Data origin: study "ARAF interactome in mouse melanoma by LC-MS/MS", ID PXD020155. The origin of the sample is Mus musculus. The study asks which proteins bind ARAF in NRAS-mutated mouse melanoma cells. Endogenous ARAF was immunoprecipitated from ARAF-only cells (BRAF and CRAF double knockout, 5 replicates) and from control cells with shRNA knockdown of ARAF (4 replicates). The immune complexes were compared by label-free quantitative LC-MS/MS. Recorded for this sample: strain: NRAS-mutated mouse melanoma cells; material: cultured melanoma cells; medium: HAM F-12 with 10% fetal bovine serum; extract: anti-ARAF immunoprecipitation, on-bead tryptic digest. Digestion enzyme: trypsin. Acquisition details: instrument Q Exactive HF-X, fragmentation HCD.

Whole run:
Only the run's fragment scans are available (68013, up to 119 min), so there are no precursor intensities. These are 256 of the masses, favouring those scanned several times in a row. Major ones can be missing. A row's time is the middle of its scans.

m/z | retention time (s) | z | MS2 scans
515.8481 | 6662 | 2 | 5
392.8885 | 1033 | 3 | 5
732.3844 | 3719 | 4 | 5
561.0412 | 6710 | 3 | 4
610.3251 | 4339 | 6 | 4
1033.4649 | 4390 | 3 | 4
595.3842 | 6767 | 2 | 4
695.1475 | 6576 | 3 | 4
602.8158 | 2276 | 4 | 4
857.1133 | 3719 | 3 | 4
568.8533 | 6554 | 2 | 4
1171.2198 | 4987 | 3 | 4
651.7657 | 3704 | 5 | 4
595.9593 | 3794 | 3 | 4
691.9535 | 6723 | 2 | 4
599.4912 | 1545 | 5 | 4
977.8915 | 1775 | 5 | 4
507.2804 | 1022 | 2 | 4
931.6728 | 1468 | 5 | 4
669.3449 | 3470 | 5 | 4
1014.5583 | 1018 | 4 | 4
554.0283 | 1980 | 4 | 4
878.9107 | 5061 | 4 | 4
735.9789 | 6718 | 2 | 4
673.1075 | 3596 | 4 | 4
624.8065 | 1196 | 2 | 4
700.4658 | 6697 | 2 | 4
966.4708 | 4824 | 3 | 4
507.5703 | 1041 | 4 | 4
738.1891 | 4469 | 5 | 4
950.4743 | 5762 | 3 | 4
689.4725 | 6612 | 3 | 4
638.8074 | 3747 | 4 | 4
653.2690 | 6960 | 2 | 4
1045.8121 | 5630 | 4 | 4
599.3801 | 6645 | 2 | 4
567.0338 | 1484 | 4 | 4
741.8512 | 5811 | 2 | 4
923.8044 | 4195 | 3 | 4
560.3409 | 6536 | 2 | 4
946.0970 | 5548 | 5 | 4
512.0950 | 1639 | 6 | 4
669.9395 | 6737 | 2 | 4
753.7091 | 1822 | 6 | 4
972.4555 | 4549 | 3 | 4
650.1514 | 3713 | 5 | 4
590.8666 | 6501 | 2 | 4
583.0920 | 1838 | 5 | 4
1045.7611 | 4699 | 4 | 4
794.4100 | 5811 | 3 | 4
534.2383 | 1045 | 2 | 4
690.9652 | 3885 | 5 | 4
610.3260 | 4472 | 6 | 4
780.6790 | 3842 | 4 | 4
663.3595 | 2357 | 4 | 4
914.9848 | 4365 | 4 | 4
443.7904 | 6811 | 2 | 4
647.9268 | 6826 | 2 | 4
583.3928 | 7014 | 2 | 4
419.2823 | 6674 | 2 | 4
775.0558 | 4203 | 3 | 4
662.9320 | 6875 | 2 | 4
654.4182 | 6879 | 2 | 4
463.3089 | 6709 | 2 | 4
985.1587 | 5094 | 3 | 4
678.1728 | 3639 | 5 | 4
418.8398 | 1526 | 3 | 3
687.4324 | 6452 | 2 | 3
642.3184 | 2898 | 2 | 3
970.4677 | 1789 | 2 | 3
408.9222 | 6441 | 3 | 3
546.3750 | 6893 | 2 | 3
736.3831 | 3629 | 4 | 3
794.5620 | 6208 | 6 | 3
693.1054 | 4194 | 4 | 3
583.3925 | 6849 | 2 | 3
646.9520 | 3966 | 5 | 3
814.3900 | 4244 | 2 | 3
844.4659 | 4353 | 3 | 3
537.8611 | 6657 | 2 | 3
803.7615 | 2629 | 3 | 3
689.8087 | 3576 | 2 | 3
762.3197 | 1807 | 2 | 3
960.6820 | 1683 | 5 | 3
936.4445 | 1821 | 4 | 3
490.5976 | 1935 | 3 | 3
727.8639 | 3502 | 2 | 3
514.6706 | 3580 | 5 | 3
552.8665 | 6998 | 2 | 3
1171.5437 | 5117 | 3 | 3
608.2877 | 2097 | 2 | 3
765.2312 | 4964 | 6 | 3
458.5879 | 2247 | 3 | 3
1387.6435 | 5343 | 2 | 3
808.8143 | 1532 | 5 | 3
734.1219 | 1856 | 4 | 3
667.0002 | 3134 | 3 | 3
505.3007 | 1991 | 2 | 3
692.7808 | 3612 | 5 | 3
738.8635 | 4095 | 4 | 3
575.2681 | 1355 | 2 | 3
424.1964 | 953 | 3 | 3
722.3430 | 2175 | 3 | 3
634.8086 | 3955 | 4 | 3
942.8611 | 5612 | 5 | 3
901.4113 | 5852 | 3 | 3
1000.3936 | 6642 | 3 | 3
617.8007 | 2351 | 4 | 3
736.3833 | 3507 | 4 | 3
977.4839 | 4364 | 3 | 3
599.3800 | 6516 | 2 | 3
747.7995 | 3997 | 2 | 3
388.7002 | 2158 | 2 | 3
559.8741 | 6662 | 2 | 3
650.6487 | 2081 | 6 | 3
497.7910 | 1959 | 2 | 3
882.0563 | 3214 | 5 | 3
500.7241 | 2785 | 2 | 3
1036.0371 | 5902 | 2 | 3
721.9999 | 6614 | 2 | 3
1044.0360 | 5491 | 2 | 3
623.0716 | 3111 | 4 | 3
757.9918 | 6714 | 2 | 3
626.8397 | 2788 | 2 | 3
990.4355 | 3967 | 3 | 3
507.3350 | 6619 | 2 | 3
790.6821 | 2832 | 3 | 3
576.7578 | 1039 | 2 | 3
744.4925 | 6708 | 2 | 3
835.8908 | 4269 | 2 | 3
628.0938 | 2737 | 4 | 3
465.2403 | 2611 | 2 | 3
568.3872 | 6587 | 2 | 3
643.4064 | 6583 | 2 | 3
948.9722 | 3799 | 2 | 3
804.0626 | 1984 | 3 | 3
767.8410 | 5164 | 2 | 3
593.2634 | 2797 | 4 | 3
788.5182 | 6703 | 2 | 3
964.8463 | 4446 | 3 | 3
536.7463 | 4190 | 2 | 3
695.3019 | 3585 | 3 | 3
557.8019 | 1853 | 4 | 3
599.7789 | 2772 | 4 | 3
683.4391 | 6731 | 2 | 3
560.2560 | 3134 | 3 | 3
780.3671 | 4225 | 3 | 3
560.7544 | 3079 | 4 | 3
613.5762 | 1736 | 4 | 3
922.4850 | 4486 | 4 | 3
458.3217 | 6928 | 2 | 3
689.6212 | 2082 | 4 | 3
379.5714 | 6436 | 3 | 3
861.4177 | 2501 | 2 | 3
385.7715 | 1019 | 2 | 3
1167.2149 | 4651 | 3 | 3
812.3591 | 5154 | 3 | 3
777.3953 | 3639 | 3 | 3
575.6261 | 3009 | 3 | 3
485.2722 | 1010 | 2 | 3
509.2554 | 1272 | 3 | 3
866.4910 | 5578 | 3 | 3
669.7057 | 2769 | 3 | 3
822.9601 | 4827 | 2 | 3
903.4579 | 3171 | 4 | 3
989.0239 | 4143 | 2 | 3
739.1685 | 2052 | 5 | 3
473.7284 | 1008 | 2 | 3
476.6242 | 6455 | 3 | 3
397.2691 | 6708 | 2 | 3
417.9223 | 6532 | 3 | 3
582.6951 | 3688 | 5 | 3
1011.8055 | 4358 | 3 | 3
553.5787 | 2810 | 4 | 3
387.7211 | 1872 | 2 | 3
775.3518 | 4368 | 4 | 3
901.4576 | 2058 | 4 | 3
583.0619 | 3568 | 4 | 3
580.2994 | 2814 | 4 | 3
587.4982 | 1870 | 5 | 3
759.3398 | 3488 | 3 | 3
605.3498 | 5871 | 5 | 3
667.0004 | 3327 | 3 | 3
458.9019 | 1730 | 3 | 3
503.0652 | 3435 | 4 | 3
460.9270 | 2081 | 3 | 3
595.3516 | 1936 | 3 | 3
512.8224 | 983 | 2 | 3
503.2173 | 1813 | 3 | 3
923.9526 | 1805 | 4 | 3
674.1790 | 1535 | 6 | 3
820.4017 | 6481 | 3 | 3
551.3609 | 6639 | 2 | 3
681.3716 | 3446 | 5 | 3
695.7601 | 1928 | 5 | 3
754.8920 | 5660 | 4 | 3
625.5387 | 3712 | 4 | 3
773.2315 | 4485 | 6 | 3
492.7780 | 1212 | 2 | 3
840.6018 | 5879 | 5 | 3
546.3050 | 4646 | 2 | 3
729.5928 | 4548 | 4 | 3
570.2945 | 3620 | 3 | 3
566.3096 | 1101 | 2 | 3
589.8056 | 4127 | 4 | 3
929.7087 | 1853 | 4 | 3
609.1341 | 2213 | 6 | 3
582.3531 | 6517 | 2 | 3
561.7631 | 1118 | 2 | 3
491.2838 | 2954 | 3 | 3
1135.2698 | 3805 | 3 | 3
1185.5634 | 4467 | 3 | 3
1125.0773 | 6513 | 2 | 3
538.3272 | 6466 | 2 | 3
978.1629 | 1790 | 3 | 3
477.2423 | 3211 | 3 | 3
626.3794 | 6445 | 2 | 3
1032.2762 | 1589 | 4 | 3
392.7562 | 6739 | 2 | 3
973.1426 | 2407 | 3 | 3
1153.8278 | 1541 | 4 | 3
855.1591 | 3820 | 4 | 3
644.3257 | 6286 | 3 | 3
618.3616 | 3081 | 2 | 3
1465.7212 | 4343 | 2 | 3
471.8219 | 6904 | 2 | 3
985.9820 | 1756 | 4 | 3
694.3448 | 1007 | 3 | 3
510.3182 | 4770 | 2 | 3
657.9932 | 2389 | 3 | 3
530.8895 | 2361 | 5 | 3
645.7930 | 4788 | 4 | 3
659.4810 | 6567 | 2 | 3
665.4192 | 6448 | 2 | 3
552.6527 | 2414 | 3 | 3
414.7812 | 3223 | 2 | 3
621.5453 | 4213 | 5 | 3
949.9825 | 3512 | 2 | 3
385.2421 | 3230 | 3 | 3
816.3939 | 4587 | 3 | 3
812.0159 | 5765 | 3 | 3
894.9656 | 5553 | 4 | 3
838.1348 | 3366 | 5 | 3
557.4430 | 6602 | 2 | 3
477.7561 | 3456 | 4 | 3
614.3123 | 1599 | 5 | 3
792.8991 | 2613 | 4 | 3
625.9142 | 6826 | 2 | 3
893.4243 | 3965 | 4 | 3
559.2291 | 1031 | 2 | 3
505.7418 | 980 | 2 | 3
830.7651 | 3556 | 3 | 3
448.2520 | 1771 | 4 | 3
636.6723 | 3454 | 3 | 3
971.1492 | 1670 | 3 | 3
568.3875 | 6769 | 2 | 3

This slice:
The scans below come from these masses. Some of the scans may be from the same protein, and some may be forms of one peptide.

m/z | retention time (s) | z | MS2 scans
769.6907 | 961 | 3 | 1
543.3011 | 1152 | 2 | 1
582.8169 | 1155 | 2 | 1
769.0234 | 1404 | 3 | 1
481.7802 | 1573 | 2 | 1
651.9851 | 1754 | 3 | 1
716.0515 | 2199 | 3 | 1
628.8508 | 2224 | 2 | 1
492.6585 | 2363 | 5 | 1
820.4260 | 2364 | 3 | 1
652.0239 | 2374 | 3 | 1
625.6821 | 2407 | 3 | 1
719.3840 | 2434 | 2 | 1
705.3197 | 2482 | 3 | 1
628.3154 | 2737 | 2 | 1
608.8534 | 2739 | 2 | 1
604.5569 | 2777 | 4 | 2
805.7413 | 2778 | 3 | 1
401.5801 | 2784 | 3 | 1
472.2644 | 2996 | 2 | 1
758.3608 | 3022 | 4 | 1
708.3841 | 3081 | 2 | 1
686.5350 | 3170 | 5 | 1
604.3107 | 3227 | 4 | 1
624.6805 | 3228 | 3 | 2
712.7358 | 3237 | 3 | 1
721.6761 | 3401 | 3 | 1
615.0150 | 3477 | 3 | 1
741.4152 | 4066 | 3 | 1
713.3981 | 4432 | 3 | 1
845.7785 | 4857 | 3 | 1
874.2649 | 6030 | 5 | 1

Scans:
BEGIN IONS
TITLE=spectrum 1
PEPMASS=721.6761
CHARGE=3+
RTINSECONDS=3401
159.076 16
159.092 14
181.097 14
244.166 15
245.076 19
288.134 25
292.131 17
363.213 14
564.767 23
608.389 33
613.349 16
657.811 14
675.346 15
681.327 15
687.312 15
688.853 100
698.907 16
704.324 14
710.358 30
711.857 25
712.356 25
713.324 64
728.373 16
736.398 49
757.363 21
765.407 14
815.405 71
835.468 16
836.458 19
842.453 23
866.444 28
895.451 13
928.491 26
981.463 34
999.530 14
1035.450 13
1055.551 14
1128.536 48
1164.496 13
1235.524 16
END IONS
Identified fragments: y4 at 613.35 | y5 +D at 728.37 | y6 +S at 815.41 | y7 +I at 928.49 | y8 +A at 999.53 | b7 at 757.36 | b9 +YD at 1035.45 | b10 +E at 1164.50 | b11 +A at 1235.52 | y5-H2O at 710.36
Candidate: AFTHTAQYDEAISDYFRK
How sure: probable

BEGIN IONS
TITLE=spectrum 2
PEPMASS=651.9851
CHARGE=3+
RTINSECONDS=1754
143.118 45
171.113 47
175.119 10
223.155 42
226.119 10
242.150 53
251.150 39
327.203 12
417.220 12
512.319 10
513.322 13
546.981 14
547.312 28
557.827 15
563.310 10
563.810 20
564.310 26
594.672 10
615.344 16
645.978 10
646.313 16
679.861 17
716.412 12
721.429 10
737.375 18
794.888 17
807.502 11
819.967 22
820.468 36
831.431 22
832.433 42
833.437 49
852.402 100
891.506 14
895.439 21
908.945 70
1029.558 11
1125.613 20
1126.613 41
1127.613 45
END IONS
Identified fragments: y1 +R at 175.12 | y6 at 716.41 | y9²⁺ +RKN at 557.83 | y10²⁺ +D at 615.34 | y11²⁺ +E at 679.86 | y12²⁺ +D at 737.38 | y13²⁺ +D at 794.89 | y14²⁺ +D at 852.40 | y15²⁺ +L at 908.95 | b2 +HL at 251.15 | a2 at 223.16 | p-H2O³⁺ at 645.98 | p-NH3³⁺ at 646.31
Candidate: HLDDDEDRKNPAYIPR
How sure: secure

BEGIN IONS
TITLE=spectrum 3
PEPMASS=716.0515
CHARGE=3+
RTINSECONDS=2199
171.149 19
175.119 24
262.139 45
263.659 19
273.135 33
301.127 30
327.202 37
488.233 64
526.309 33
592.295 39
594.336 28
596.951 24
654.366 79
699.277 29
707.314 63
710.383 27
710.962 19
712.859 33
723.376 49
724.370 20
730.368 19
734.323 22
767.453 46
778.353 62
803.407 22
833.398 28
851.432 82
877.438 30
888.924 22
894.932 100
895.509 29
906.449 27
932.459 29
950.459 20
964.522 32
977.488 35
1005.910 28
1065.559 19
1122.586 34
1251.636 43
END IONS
Identified fragments: y1 +R at 175.12 | y4 +YQK at 594.34 | y5 +E at 723.38 | y6 +Q at 851.43 | y7 +L at 964.52 | y8 +T at 1065.56 | y9 +G at 1122.59 | y10 +E at 1251.64 | b4 at 526.31 | b4²⁺ at 263.66 | b5 +Q at 654.37 | b6 +L at 767.45 | b7 +Q at 895.51 | p-NH3³⁺ at 710.38
Candidate: RQLQQLQEGTLQEYQKR
How sure: secure

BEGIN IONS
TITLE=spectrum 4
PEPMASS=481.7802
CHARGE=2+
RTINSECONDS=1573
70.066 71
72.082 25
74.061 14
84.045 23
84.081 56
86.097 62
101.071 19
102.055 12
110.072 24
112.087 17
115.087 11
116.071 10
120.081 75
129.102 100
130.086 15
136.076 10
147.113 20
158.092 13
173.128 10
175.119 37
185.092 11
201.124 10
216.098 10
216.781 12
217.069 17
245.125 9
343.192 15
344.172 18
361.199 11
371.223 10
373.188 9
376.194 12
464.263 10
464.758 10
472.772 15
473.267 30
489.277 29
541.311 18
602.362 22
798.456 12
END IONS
Identified fragments: y1 +R at 175.12 | y3 +NS at 376.19 | y4 +I at 489.28 | y5 +I at 602.36 | b3 +FGR at 361.20 | y1-NH3 at 158.09 | y2-NH3 at 245.13 | y6-NH3²⁺ at 371.22 | y7-NH3 at 798.46 | b3-H2O at 343.19 | b3-NH3 at 344.17 | p-H2O²⁺ at 472.77 | p-NH3²⁺ at 473.27 | Imm-L/I at 86.10 | Imm-R-NH3 at 112.09 | Imm-F at 120.08
Candidate: FGRIINSR
How sure: secure

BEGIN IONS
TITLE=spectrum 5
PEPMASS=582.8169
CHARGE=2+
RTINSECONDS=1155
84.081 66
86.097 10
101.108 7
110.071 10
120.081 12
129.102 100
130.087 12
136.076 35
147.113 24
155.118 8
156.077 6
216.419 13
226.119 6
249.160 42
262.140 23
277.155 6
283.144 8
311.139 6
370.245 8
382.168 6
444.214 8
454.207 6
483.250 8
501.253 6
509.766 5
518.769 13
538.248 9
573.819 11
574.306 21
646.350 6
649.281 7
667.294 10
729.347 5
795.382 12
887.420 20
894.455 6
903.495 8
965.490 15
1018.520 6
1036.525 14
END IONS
Identified fragments: y1 +K at 147.11 | y2 +D at 262.14 | y4 +FE at 538.25 | y5 +E at 667.29 | y6 +K at 795.38 | y7 +V at 894.46 | y8 +A at 965.49 | y8²⁺ at 483.25 | y9 +A at 1036.53 | y9²⁺ at 518.77 | b4 at 370.25 | b8 at 903.50 | b9 +D at 1018.52 | b9²⁺ at 509.77 | y1-H2O at 129.10 | y1-NH3 at 130.09 | y5-H2O at 649.28 | b9-NH3²⁺ at 501.25 | a1 at 101.11 | p-NH3²⁺ at 574.31 | Imm-K-NH3 at 84.08 | Imm-F at 120.08
Candidate: KAAVKEFEDK
How sure: secure

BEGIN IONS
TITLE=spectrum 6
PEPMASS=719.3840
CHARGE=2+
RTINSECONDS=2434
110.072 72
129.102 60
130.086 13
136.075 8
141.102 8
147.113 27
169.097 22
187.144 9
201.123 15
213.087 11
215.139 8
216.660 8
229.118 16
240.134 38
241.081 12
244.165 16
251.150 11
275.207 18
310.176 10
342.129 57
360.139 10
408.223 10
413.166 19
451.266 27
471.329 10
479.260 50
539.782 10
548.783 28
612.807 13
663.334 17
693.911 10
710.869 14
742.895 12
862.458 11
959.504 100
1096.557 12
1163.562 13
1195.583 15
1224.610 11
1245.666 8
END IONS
Identified fragments: y1 +K at 147.11 | y2 +K at 275.21 | y7 at 862.46 | y8 +P at 959.50 | y9 +H at 1096.56 | y9²⁺ at 548.78 | b2 +DL at 229.12 | b4 +LH at 479.26 | b10 at 1163.56 | y1-H2O at 129.10 | y1-NH3 at 130.09 | y9-H2O²⁺ at 539.78 | a2 at 201.12 | a4 at 451.27 | p-NH3²⁺ at 710.87 | LH internal at 251.15 | Imm-H at 110.07
Candidate: DLLHPSLEEEKK
How sure: secure

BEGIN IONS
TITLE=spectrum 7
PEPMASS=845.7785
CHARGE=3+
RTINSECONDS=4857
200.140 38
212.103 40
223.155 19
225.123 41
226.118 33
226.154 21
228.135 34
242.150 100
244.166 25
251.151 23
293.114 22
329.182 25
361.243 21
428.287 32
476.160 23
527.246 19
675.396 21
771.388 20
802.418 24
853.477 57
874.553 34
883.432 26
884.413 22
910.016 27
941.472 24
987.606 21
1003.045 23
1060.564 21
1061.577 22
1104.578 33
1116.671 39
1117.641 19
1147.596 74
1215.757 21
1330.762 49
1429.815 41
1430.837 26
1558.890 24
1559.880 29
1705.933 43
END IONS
Identified fragments: y3 +TIK at 361.24 | y6 +QSV at 675.40 | y8 +AK at 874.55 | y9 +I at 987.61 | y10 +E at 1116.67 | y12 +DV at 1330.76 | y13 +V at 1429.82 | y14 +E at 1558.89 | y15 +F at 1705.93 | y15²⁺ at 853.48 | y16²⁺ +I at 910.02 | y18²⁺ +GE at 1003.05 | y19²⁺ +D at 1060.56 | y21²⁺ +SS at 1147.60 | b2 +LQ at 242.15 | b3 +S at 329.18 | b2-NH3 at 225.12 | AK internal at 200.14 | y14 iso1 at 1559.88
Candidate: LQSSDGEIFEVDVEIAKQSVTIK
How sure: secure

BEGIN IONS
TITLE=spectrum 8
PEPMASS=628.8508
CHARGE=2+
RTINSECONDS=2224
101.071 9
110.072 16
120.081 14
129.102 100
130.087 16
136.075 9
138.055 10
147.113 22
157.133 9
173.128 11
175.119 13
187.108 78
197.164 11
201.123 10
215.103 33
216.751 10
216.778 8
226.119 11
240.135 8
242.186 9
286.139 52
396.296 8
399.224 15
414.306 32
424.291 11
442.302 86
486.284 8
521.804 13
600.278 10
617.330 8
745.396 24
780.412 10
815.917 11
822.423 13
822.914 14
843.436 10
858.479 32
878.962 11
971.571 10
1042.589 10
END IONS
Identified fragments: y1 +K at 147.11 | y5 at 617.33 | y6 +Q at 745.40 | y7 +L at 858.48 | y8 +L at 971.57 | y8²⁺ at 486.28 | y9²⁺ +A at 521.80 | b2 +DV at 215.10 | b3 +A at 286.14 | b4 +L at 399.22 | y1-H2O at 129.10 | y1-NH3 at 130.09 | a2 at 187.11 | Imm-Q at 101.07
Candidate: DVALLQERANK
How sure: probable
Competing matches: DVAILQERANK (outside chance)
The I/L forms fit the peaks equally well.

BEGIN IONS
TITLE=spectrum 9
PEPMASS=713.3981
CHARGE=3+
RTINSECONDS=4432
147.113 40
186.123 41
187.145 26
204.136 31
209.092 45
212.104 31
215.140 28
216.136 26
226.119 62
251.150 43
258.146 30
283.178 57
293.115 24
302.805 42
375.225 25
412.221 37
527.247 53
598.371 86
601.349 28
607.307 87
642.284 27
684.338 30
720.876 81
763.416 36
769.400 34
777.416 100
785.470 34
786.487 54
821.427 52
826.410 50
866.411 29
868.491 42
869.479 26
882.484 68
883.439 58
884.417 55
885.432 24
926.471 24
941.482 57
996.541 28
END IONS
Identified fragments: y1 +K at 147.11 | y3 +VE at 375.23 | b9²⁺ at 607.31 | b11²⁺ +VQ at 720.88 | b12²⁺ +L at 777.42 | b14²⁺ +PI at 882.48 | b16²⁺ +VE at 996.54 | y2-H2O at 258.15
Candidate: RSRFQFLYDVQLPIVEK
How sure: probable

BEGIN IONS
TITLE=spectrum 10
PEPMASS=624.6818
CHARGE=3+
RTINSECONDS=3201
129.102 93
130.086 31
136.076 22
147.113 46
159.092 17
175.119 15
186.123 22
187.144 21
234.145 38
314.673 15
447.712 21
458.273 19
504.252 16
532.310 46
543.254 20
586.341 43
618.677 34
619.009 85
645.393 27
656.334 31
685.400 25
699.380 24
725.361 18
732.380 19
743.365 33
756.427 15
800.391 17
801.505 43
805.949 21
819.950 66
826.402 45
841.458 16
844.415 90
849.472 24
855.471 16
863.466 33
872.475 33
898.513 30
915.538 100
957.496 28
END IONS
Identified fragments: y1 +K at 147.11 | y2 +S at 234.15 | y8 at 915.54 | y8²⁺ at 458.27 | y16³⁺ at 586.34 | b5 at 543.25 | b6 +I at 656.33 | b7 +S at 743.37 | b8 +T at 844.42 | b9 +L at 957.50 | b13²⁺ at 699.38 | b15²⁺ +LQ at 819.95 | b16²⁺ +S at 863.47 | y1-H2O at 129.10 | y1-NH3 at 130.09 | y8-NH3 at 898.51 | b7-H2O at 725.36 | b8-H2O at 826.40 | p-H2O³⁺ at 618.68 | p-NH3³⁺ at 619.01
Candidate: DAERAISTLNGLRLQSK
How sure: secure

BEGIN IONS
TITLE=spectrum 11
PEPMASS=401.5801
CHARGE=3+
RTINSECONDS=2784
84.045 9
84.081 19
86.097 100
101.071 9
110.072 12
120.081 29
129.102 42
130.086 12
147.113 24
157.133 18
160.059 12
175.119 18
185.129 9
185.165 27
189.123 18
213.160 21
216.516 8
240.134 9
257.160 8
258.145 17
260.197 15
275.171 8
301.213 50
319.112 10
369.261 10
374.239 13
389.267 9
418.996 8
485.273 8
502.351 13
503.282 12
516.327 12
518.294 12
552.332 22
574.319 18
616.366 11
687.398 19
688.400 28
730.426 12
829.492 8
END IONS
Identified fragments: y1 +K at 147.11 | y2 +Q at 275.17 | y3 +V at 374.24 | y4 +E at 503.28 | y5 +A at 574.32 | y6 +I at 687.40 | y9²⁺ +LRF at 552.33 | b2 +VL at 213.16 | b3 +R at 369.26 | b4 +F at 516.33 | b7 +IAE at 829.49 | y1-H2O at 129.10 | y1-NH3 at 130.09 | y2-H2O at 257.16 | y2-NH3 at 258.15 | y4-H2O at 485.27 | a2 at 185.17 | IA-CO internal at 157.13 | IA internal at 185.13 | Imm-E-H2O at 84.05 | Imm-K-NH3 at 84.08 | Imm-L/I at 86.10 | Imm-Q at 101.07 | Imm-F at 120.08
Candidate: VLRFIAEVQK
How sure: secure

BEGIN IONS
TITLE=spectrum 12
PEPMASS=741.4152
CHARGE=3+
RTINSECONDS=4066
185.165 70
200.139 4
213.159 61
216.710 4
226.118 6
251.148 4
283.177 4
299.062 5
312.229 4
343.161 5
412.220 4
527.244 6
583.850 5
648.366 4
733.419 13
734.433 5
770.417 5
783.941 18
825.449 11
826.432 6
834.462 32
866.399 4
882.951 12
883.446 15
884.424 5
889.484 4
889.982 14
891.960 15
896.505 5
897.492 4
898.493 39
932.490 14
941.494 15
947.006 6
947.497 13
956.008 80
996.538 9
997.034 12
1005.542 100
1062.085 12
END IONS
Identified fragments: y7 at 896.51 | y11²⁺ at 648.37 | y13²⁺ +GL at 733.42 | y14²⁺ +T at 783.94 | y15²⁺ +T at 834.46 | y16²⁺ +Q at 898.49 | y17²⁺ +D at 956.01 | y18²⁺ +V at 1005.54 | y19²⁺ +L at 1062.09 | b2 +VL at 213.16 | b3 +V at 312.23 | y16-H2O²⁺ at 889.48 | y16-NH3²⁺ at 889.98 | y17-H2O²⁺ at 947.01 | y17-NH3²⁺ at 947.50 | y18-NH3²⁺ at 997.03 | b10-H2O at 996.54 | a2 at 185.17 | VDQ internal at 343.16
Candidate: VLVDQTTGLSRGVAFIRFDK
How sure: secure

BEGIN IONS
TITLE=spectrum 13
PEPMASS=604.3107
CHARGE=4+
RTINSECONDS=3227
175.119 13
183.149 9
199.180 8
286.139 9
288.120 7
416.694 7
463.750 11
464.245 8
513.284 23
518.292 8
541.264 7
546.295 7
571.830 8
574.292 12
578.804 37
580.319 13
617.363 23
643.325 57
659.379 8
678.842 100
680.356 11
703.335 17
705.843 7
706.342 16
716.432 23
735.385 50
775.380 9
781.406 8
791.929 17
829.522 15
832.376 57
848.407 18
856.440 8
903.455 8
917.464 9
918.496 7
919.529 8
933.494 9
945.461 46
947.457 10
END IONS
Identified fragments: y1 +R at 175.12 | y8²⁺ at 463.75 | y9²⁺ +V at 513.28 | y10²⁺ +M at 578.80 | y11²⁺ +E at 643.33 | y12²⁺ +A at 678.84 | y13²⁺ +L at 735.39 | y14²⁺ +L at 791.93 | y15²⁺ +E at 856.44 | b5 at 574.29 | b6 +E at 703.34 | b7 +E at 832.38 | b7²⁺ at 416.69 | b8 +L at 945.46 | y7-NH3 at 781.41 | a5 at 546.30 | a8 at 917.46
Candidate: TRTSQEELLAEMVQGQNRAPR
How sure: secure

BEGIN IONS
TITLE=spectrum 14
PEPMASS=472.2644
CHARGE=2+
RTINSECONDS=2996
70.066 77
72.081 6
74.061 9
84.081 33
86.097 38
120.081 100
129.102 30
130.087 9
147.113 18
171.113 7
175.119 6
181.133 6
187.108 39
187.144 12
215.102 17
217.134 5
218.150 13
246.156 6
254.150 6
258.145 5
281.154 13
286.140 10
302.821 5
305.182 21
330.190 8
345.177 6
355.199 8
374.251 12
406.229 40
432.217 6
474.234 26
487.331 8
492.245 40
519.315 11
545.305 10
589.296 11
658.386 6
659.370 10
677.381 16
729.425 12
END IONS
Relative to scan 8, the neutral mass is about 313.17 Da lighter. Shared peaks include that scan's b2 and b3. Shifted by that mass: scan 8's y6 to 432.22 (y3 here), y7 to 545.31 (y4 here), y8 to 658.39 (y5 here).
Identified fragments: y1 +R at 175.12 | y3 +QE at 432.22 | y4 +L at 545.31 | y5 +L at 658.39 | y6 +A at 729.43 | b2 +DV at 215.10 | b3 +A at 286.14 | a2 at 187.11 | a3 at 258.15 | Imm-V at 72.08 | Imm-L/I at 86.10
Candidate: DVALLQER
How sure: probable
Competing matches: DVAILQER (outside chance)
The I/L forms fit the peaks equally well.

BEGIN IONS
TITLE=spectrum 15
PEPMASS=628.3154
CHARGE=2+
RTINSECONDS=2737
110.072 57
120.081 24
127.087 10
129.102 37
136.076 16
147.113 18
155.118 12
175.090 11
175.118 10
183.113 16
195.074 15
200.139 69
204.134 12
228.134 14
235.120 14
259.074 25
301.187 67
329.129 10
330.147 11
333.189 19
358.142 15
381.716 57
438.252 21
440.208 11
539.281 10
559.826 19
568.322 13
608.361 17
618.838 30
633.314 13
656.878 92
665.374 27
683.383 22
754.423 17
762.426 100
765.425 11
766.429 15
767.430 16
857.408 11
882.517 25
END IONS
Identified fragments: y1 +R at 175.12 | y5 at 568.32 | y6 +P at 665.37 | y6²⁺ at 333.19 | y7 +P at 762.43 | y7²⁺ at 381.72 | b4-H2O at 329.13 | a2 at 175.09 | Imm-F at 120.08
Candidate: AMGSFPPPPQAR
How sure: probable

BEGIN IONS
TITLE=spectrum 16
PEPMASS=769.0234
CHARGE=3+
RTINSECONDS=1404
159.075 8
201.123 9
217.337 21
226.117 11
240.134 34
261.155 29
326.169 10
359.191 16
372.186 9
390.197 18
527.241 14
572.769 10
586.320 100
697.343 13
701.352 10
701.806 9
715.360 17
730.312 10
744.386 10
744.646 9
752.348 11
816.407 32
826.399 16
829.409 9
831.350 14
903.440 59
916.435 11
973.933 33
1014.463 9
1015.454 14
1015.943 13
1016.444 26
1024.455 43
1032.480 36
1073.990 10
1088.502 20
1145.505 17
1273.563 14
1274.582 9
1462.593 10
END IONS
Identified fragments: y2 +NK at 261.16 | y3 +E at 390.20 | y5 +PV at 586.32 | y6 +E at 715.36 | y7 +T at 816.41 | y8 +S at 903.44 | y9 +E at 1032.48 | y18²⁺ at 973.93 | y19²⁺ +T at 1024.46 | y20²⁺ +V at 1073.99 | b2 +GT at 159.08 | b4 +VT at 359.19 | b7 +GER at 701.35 | b8 +Q at 829.41 | b9 +S at 916.44 | b11 +GD at 1088.50 | b12 +G at 1145.51 | b13 +Q at 1273.56 | b14²⁺ +E at 701.81 | y3-H2O at 372.19 | y6-H2O at 697.34 | y9-H2O at 1014.46 | y9-NH3 at 1015.45 | y14-NH3²⁺ at 730.31 | y19-NH3²⁺ at 1015.94 | b3-H2O at 240.13 | b6-H2O at 527.24 | TV internal at 201.12 | EPV internal at 326.17 | y19-NH3²⁺ iso1 at 1016.44
Candidate: GTVTGERQSGDGQESTEPVENK
How sure: secure

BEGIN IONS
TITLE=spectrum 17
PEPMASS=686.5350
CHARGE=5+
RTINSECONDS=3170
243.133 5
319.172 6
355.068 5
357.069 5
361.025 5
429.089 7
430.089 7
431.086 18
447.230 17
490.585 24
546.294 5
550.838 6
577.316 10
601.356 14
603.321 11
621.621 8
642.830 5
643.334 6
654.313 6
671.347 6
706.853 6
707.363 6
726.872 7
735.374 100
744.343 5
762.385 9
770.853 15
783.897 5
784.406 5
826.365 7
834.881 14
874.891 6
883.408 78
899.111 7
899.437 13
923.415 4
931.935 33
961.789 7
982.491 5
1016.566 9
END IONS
Identified fragments: y3 +SGR at 319.17 | y4 +Q at 447.23 | y5 +V at 546.29 | y6 +G at 603.32 | y13²⁺ at 770.85 | y14²⁺ +Q at 834.88 | y15²⁺ +P at 883.41 | y16²⁺ +P at 931.94 | y16³⁺ at 621.62 | b2 +EL at 243.13 | b9 at 1016.57 | b10²⁺ +H at 577.32 | b11²⁺ +M at 642.83 | b12²⁺ +G at 671.35 | b14²⁺ +AG at 735.37 | b14³⁺ at 490.59 | b15²⁺ +P at 783.90 | b24³⁺ at 899.11 | b26³⁺ +MG at 961.79 | y14-NH3²⁺ at 826.37 | y15-NH3²⁺ at 874.89 | y16-NH3²⁺ at 923.42 | PQFNR internal at 643.33
Candidate: ELRGVPNHIHMGAGPPPQFNRMEEMGVQSGR
How sure: secure

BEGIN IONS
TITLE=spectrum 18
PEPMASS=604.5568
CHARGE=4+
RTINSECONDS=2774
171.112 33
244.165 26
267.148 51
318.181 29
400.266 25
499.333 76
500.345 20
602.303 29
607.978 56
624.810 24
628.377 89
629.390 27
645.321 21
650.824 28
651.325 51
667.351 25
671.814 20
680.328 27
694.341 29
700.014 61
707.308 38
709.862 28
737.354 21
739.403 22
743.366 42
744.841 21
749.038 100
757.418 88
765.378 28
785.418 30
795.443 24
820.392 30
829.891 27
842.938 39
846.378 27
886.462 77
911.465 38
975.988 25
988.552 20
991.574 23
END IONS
Identified fragments: y2 +PK at 244.17 | y3 +R at 400.27 | y4 +V at 499.33 | y5 +E at 628.38 | y6 +E at 757.42 | y7 +E at 886.46 | y13²⁺ at 785.42 | y14²⁺ +D at 842.94 | y15²⁺ +H at 911.47 | y15³⁺ at 607.98 | y16²⁺ +E at 975.99 | y17³⁺ +F at 700.01 | y18³⁺ +F at 749.04 | b2 +GL at 171.11 | b3 +F at 318.18 | b7 at 846.38 | b11²⁺ at 650.82 | b13²⁺ +TQ at 765.38 | b14²⁺ +E at 829.89 | y6-H2O at 739.40
Candidate: GLFFEHDLRGQTQEEEVRPK
How sure: secure
Probably co-isolated: RSNYGELPVQEHLLR [z=3] - b6 at 707.31 | y6 at 795.44 | b7 at 820.39 | y8 at 991.57

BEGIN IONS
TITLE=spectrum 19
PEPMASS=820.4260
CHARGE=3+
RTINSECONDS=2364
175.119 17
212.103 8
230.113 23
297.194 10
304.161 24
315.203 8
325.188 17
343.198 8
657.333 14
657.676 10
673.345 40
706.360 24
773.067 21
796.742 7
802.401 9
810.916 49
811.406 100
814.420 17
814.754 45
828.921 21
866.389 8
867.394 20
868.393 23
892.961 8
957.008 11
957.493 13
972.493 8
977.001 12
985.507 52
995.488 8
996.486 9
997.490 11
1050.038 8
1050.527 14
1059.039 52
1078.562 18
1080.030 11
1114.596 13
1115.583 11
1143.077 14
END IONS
Identified fragments: y1 +R at 175.12 | y2 +E at 304.16 | y11²⁺ at 673.35 | y14²⁺ +PVD at 828.92 | y15²⁺ +K at 892.96 | y17²⁺ +GA at 957.01 | y18²⁺ +G at 985.51 | y19²⁺ +F at 1059.04 | y20²⁺ +I at 1115.58 | y21³⁺ +S at 773.07 | y22³⁺ +A at 796.74 | b3 +AAS at 230.11 | b4 +I at 343.20 | b12 at 1114.60 | b21²⁺ at 1078.56 | b22²⁺ +E at 1143.08 | y18-NH3²⁺ at 977.00 | y19-H2O²⁺ at 1050.04 | y19-NH3²⁺ at 1050.53 | b3-H2O at 212.10 | b4-H2O at 325.19 | b8-H2O at 657.33 | a4 at 315.20 | p-H2O³⁺ at 814.42 | p-NH3³⁺ at 814.75 | AKP internal at 297.19
Candidate: AASIFGGAKPVDTAAREREVEER
How sure: probable

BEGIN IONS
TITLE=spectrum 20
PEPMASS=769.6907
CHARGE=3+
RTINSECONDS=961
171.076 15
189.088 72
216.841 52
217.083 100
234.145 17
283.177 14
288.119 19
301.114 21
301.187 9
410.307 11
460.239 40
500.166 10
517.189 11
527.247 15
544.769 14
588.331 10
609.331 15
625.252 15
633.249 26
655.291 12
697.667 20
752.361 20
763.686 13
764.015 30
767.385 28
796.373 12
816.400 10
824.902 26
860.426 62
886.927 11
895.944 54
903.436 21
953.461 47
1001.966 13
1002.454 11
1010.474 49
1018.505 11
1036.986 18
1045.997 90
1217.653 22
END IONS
Identified fragments: y2 +SK at 234.15 | y4 +PE at 460.24 | y5 +K at 588.33 | y8 +GEE at 903.44 | y14²⁺ at 767.39 | y15²⁺ +D at 824.90 | y16²⁺ +A at 860.43 | y17²⁺ +A at 895.94 | y18²⁺ +D at 953.46 | y19²⁺ +N at 1010.47 | y20²⁺ +A at 1046.00 | y20³⁺ at 697.67 | b2 +SE at 217.08 | b3 +A at 288.12 | b5 +ND at 517.19 | y15-NH3²⁺ at 816.40 | y17-H2O²⁺ at 886.93 | y19-NH3²⁺ at 1001.97 | y20-H2O²⁺ at 1036.99 | b5-NH3 at 500.17 | a2 at 189.09 | p-H2O³⁺ at 763.69 | p-NH3³⁺ at 764.02 | AND internal at 301.11
Candidate: SEANDAADSSAKEKGEEKPESK
How sure: secure

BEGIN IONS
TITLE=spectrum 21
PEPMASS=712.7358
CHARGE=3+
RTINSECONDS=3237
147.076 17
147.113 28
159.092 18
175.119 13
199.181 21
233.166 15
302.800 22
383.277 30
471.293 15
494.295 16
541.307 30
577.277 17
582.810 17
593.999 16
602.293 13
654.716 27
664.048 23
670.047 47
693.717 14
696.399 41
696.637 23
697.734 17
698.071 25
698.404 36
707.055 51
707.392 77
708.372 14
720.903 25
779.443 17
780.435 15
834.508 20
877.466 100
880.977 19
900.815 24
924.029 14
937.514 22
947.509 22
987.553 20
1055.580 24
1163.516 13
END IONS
Identified fragments: y1 +Q at 147.08 | y6 at 779.44 | y8 +YI at 1055.58 | y12²⁺ at 720.90 | y15²⁺ +PSE at 877.47 | b3 +IIR at 383.28 | b6 +PSE at 696.40 | b10²⁺ at 541.31 | b7-NH3 at 780.44 | b15-NH3²⁺ at 880.98 | b16-NH3²⁺ at 937.51 | a2 at 199.18 | p-NH3³⁺ at 707.06 | p-NH3³⁺ iso1 at 707.39
Candidate: IIRPSETAGRYITYRLVQ
How sure: probable

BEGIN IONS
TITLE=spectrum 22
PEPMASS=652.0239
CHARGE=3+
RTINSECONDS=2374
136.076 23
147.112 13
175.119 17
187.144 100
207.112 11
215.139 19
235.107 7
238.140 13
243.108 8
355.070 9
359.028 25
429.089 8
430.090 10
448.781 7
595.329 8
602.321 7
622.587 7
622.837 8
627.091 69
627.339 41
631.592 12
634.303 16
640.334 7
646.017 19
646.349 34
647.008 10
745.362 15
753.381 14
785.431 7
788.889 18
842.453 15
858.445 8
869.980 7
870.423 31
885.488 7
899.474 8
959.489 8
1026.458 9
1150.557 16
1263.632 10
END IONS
Identified fragments: y1 +R at 175.12 | y4²⁺ +RGS at 238.14 | y15²⁺ at 785.43 | y17²⁺ +GG at 842.45 | b6 at 595.33 | y7-NH3 at 745.36 | y8-NH3 at 858.45 | y9-NH3 at 959.49 | p-H2O³⁺ at 646.02 | p-NH3³⁺ at 646.35
Candidate: NRGGPILGNVTISAERGSR
How sure: probable

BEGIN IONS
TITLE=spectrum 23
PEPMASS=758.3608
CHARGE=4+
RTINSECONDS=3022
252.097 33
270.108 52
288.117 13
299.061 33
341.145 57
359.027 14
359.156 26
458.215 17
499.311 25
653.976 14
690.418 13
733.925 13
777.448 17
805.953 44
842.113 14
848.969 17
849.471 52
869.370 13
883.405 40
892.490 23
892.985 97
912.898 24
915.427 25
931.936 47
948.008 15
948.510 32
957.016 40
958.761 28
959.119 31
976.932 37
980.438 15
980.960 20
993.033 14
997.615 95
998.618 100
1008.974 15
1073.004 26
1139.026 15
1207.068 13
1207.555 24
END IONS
Identified fragments: y15²⁺ at 883.41 | y16²⁺ +P at 931.94 | y17³⁺ +P at 653.98 | y18²⁺ +G at 1008.97 | y20²⁺ +GA at 1073.00
Candidate: GVPNHIHMGAGPPPQFNRMEEMGVQSGR
How sure: uncertain

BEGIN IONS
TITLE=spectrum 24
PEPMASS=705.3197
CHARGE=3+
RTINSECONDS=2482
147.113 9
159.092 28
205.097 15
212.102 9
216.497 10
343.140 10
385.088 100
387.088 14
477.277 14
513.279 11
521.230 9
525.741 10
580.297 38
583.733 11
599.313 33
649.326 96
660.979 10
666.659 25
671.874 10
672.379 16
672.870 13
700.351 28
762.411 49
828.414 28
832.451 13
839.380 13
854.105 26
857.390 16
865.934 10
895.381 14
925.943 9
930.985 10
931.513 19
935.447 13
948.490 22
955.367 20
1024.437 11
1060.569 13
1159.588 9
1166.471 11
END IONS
Identified fragments: y1 +K at 147.11 | y4 +RSS at 477.28 | y6 +GD at 649.33 | y7 +I at 762.41 | y8 +W at 948.49 | y10 +PN at 1159.59 | y10²⁺ at 580.30 | y14²⁺ at 828.41 | b2 +FG at 205.10 | b8 at 955.37 | b10 +PN at 1166.47 | b10²⁺ at 583.73 | b8-H3PO4 at 857.39 | PN internal at 212.10 | Imm-W at 159.09
Candidate: FGSS[+79.9663]PQRDPNWIGDRSSK
How sure: favoured
Competing matches: FGS[+79.9663]SPQRDPNWIGDRSSK (outside chance)
Too few site-determining ions to place the modification firmly.

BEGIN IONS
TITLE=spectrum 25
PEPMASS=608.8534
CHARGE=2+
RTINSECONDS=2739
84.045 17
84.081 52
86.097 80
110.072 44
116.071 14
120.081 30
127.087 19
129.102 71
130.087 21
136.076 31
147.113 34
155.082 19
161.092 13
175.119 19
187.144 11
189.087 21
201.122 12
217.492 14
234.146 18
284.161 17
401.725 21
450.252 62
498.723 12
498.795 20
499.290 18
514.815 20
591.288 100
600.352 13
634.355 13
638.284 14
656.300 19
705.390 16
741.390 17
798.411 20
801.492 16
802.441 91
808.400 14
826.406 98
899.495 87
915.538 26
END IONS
Against scan 10, the neutral mass is about 655.33 Da lighter. The peaks in common include scan 10's y1, y2 and y8. Shifted by that mass: scan 10's b8 to 189.09 (b2 here).
Identified fragments: y1 +K at 147.11 | y2 +S at 234.15 | y7 at 801.49 | y8 +N at 915.54 | y9²⁺ +L at 514.82 | b2 +ST at 189.09 | y1-H2O at 129.10 | y1-NH3 at 130.09 | b3-H2O at 284.16 | a2 at 161.09 | Imm-Q-NH3 at 84.05 | Imm-K-NH3 at 84.08 | Imm-L/I at 86.10
Candidate: STLNGLRLQSK
How sure: secure

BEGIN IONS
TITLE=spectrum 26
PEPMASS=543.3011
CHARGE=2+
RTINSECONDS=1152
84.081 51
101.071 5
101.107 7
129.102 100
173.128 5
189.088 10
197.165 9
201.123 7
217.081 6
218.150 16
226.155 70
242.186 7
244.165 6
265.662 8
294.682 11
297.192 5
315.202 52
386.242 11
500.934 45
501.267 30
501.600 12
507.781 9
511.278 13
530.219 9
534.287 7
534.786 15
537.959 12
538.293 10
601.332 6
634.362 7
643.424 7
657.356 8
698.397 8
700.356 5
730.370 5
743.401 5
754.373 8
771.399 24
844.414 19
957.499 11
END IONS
Identified fragments: y2 +PK at 244.17 | y9 at 844.41 | b2 +LK at 242.19 | b6 at 601.33 | y1-H2O at 129.10 | y2-H2O at 226.16 | p-H2O²⁺ at 534.29 | p-NH3²⁺ at 534.79 | Imm-K-NH3 at 84.08 | Imm-K at 101.11
Candidate: LKTNGSSPGPK
How sure: probable

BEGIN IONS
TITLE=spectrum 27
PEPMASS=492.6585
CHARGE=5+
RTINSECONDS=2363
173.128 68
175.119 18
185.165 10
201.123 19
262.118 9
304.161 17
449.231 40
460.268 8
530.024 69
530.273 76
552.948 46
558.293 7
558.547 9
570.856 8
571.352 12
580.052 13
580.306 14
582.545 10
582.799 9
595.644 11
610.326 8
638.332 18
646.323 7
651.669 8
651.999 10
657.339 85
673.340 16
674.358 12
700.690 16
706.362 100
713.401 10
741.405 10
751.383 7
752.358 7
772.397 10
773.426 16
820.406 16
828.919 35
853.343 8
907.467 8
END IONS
Same neutral mass as scan 19, at another charge and at about the same time. The peaks in common include that scan's y1, y2, y11²⁺ and y14²⁺.
Identified fragments: y1 +R at 175.12 | y2 +E at 304.16 | y11²⁺ at 673.34 | y11³⁺ at 449.23 | y14²⁺ +PVD at 828.92 | y14³⁺ at 552.95 | y15³⁺ +K at 595.64 | y17³⁺ +GA at 638.33 | y18³⁺ +G at 657.34 | y19³⁺ +F at 706.36 | y14-NH3²⁺ at 820.41 | SI-CO internal at 173.13 | SI internal at 201.12 | FGG internal at 262.12
Candidate: AASIFGGAKPVDTAAREREVEER
How sure: probable

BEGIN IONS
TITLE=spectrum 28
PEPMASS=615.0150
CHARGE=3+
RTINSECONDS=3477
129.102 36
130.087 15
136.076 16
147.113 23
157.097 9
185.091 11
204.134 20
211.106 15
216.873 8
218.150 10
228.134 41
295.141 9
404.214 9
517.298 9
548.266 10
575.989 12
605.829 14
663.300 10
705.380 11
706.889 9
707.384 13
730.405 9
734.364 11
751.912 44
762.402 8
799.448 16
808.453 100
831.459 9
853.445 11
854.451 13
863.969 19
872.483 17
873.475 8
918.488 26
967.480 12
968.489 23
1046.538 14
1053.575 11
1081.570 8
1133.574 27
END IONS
Identified fragments: y1 +K at 147.11 | y2 +G at 204.13 | y5 +QTD at 548.27 | y6 +D at 663.30 | y13²⁺ at 751.91 | y14²⁺ +L at 808.45 | y15²⁺ +Q at 872.48 | b2 +VQ at 228.13 | y1-H2O at 129.10 | y1-NH3 at 130.09 | y14-H2O²⁺ at 799.45 | y15-NH3²⁺ at 863.97 | b2-NH3 at 211.11
Candidate: VQLSLLERLKDQTDGK
How sure: probable

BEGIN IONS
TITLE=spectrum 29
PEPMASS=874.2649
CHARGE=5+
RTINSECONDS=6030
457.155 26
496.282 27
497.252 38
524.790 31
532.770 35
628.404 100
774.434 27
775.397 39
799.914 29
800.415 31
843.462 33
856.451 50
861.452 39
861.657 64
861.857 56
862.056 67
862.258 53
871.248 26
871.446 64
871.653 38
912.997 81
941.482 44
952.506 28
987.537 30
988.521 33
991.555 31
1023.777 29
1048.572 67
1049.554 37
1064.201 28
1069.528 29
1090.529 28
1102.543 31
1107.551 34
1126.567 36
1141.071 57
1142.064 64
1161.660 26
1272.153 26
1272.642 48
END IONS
Identified fragments: y6 at 628.40 | y9 +PEH at 991.56 | y9²⁺ at 496.28 | y10 +G at 1048.57 | y10²⁺ at 524.79 | y11 +L at 1161.66 | y14²⁺ +WSL at 774.43 | y18²⁺ at 987.54 | y23²⁺ at 1272.15 | b6 at 775.40 | b8²⁺ +FA at 497.25 | b9²⁺ +A at 532.77 | b14²⁺ at 799.91 | b15²⁺ +I at 856.45 | b16²⁺ +L at 913.00 | b20²⁺ at 1141.07 | b28³⁺ at 1069.53 | b17-H2O²⁺ at 952.51 | PDED internal at 457.16 | b14²⁺ iso1 at 800.42
Candidate: RM[+15.9949]NFPIFAALLGNHILPDEDLAAFHWSLLGPEHPLASLK
How sure: probable

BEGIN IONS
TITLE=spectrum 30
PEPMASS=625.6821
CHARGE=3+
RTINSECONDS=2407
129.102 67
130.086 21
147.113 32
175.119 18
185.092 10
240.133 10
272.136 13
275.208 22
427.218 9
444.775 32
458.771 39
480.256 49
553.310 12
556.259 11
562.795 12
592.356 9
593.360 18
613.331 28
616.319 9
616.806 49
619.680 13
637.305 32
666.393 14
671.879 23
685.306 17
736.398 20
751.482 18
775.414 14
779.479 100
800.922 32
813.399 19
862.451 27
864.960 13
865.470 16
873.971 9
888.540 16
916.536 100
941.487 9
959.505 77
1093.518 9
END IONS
Relative to scan 6, this peptide measures about 437.27 Da heavier. The peaks in common include that scan's y1, y2, y7 and y8. Shifted by that mass: scan 6's b2 to 666.39 (b6 here), b4 to 916.54 (b8 here).
Identified fragments: y1 +K at 147.11 | y2 +K at 275.21 | y6 at 775.41 | y7 +S at 862.45 | y8 +P at 959.51 | y8²⁺ at 480.26 | b5 at 553.31 | b6 +L at 666.39 | b7 +L at 779.48 | b8 +H at 916.54 | b8²⁺ at 458.77 | b12²⁺ at 671.88 | b13²⁺ +E at 736.40 | b14²⁺ +E at 800.92 | b15²⁺ +K at 864.96 | y1-H2O at 129.10 | y1-NH3 at 130.09 | y8-H2O at 941.49 | a7 at 751.48 | a8 at 888.54 | p-H2O³⁺ at 619.68 | PS internal at 185.09 | RD internal at 272.14 | PSLE internal at 427.22 | PSLEE internal at 556.26 | PSLEEE internal at 685.31
Candidate: PLARDLLHPSLEEEKK
How sure: secure

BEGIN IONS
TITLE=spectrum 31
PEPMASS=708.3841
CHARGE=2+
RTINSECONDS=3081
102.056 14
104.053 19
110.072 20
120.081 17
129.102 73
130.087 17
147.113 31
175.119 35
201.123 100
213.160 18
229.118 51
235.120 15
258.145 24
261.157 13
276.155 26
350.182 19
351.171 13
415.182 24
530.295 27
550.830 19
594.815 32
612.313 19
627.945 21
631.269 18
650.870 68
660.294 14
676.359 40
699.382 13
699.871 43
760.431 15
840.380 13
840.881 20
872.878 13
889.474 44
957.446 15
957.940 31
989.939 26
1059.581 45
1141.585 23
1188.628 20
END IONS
Identified fragments: y1 +R at 175.12 | y7 at 760.43 | y10²⁺ +RAI at 550.83 | y12²⁺ +AE at 650.87 | b12-H2O²⁺ at 612.31 | p-H2O²⁺ at 699.38 | p-NH3²⁺ at 699.87 | Imm-E at 102.06
Candidate: DAERAISTLNGLR
How sure: probable

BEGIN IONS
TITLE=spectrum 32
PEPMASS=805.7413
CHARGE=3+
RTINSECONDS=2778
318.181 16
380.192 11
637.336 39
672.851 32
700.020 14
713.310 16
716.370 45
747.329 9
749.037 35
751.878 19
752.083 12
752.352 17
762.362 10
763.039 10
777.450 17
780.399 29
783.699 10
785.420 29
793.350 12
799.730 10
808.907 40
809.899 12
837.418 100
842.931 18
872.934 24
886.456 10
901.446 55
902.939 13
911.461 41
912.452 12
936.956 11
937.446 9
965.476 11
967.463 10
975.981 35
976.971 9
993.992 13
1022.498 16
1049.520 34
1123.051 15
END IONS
Same neutral mass as scan 18, in a different charge state and at about the same time. Recurring here: that scan's b3, y7, y13²⁺, y14²⁺, y15²⁺, y16²⁺ and y18³⁺.
Identified fragments: y7 at 886.46 | y13²⁺ at 785.42 | y14²⁺ +D at 842.93 | y15²⁺ +H at 911.46 | y16²⁺ +E at 975.98 | y17²⁺ +F at 1049.52 | y18²⁺ +F at 1123.05 | y18³⁺ at 749.04 | b3 +GLF at 318.18 | y16-NH3²⁺ at 967.46 | p-H2O³⁺ at 799.73
Candidate: GLFFEHDLRGQTQEEEVRPK
How sure: probable

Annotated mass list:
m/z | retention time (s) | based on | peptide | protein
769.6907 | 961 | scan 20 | SEANDAADSSAKEKGEEKPESK | Casc3
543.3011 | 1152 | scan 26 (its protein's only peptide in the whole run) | LKTNGSSPGPK | Clspn (rests on one peptide)
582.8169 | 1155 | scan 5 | KAAVKEFEDK | Suds3
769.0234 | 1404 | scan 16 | GTVTGERQSGDGQESTEPVENK | Casc3
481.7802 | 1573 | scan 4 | FGRIINSR | Elavl1
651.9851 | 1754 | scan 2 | HLDDDEDRKNPAYIPR | Casc3
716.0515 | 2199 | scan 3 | RQLQQLQEGTLQEYQKR | Suds3
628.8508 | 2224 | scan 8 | DVALLQERANK | Maged1
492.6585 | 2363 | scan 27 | AASIFGGAKPVDTAAREREVEER | Eif4b
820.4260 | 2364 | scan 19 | AASIFGGAKPVDTAAREREVEER | Eif4b
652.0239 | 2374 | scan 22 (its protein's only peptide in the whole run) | NRGGPILGNVTISAERGSR | Mzt2 (rests on one peptide)
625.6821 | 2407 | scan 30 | PLARDLLHPSLEEEKK | Rps27l
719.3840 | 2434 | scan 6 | DLLHPSLEEEKK | Rps27l
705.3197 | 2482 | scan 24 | FGSS[+79.9663]PQRDPNWIGDRSSK (site uncertain) | Casc3
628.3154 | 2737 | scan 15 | AMGSFPPPPQAR | Fam120c
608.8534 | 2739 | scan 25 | STLNGLRLQSK | Elavl1
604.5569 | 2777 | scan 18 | GLFFEHDLRGQTQEEEVRPK | Casc3
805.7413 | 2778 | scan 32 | GLFFEHDLRGQTQEEEVRPK | Casc3
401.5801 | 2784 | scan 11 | VLRFIAEVQK | Maged1
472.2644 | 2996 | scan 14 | DVALLQER | Maged1
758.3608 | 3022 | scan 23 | GVPNHIHMGAGPPPQFNRMEEMGVQSGR (uncertain) | Casc3, if the peptide is right
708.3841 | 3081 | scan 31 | DAERAISTLNGLR | Elavl1
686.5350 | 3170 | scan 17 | ELRGVPNHIHMGAGPPPQFNRMEEMGVQSGR | Casc3
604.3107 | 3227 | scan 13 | TRTSQEELLAEMVQGQNRAPR | Zc3h14
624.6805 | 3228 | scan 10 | DAERAISTLNGLRLQSK | Elavl1
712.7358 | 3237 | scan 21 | IIRPSETAGRYITYRLVQ | Polr2e
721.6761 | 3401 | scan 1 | AFTHTAQYDEAISDYFRK | Atic
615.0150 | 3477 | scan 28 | VQLSLLERLKDQTDGK | Mthfd1l
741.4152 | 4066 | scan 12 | VLVDQTTGLSRGVAFIRFDK | Elavl1
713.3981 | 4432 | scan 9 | RSRFQFLYDVQLPIVEK | Mthfd1l
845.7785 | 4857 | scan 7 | LQSSDGEIFEVDVEIAKQSVTIK | Skp1
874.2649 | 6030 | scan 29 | RM[+15.9949]NFPIFAALLGNHILPDEDLAAFHWSLLGPEHPLASLK | Fam120c

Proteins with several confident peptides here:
- Scans 2, 16, 17, 18, 20, 24 and 32: 6 peptides of Protein CASC3 (Casc3, Q8K3W3). These scans cover residues 115-158, 166-181, 183-202, 260-277 and 483-513 of its 698 residues. Scan 23 may belong here too.
- Scans 3 and 5: 2 peptides of Sin3 histone deacetylase corepressor complex component SDS3 (Suds3, Q8BR65). These scans cover residues 82-98 and 133-142 of its 328 residues.
- Scans 4, 10, 12, 25 and 31: 5 peptides of ELAV-like protein 1 (Elavl1, P70372). These scans cover residues 73-89 and 129-156 of its 326 residues.
- Scans 6 and 30: 2 peptides of Small ribosomal subunit protein eS27-like (Rps27l, Q6ZWY3). These scans cover residues 2-17 of its 84 residues.
- Scans 8, 11 and 14: 3 peptides of Melanoma-associated antigen D1 (Maged1, Q9QYH6). These scans cover residues 464-474 and 644-653 of its 775 residues.
- Scans 9 and 28: 2 peptides of Monofunctional C1-tetrahydrofolate synthase, mitochondrial (Mthfd1l, Q3V3R1). These scans cover residues 397-412 and 851-867 of its 977 residues.
- Scans 15 and 29: 2 peptides of Constitutive coactivator of PPAR-gamma-like protein 2 (Fam120c, Q8C3F2). These scans cover residues 301-339 and 925-936 of its 1091 residues.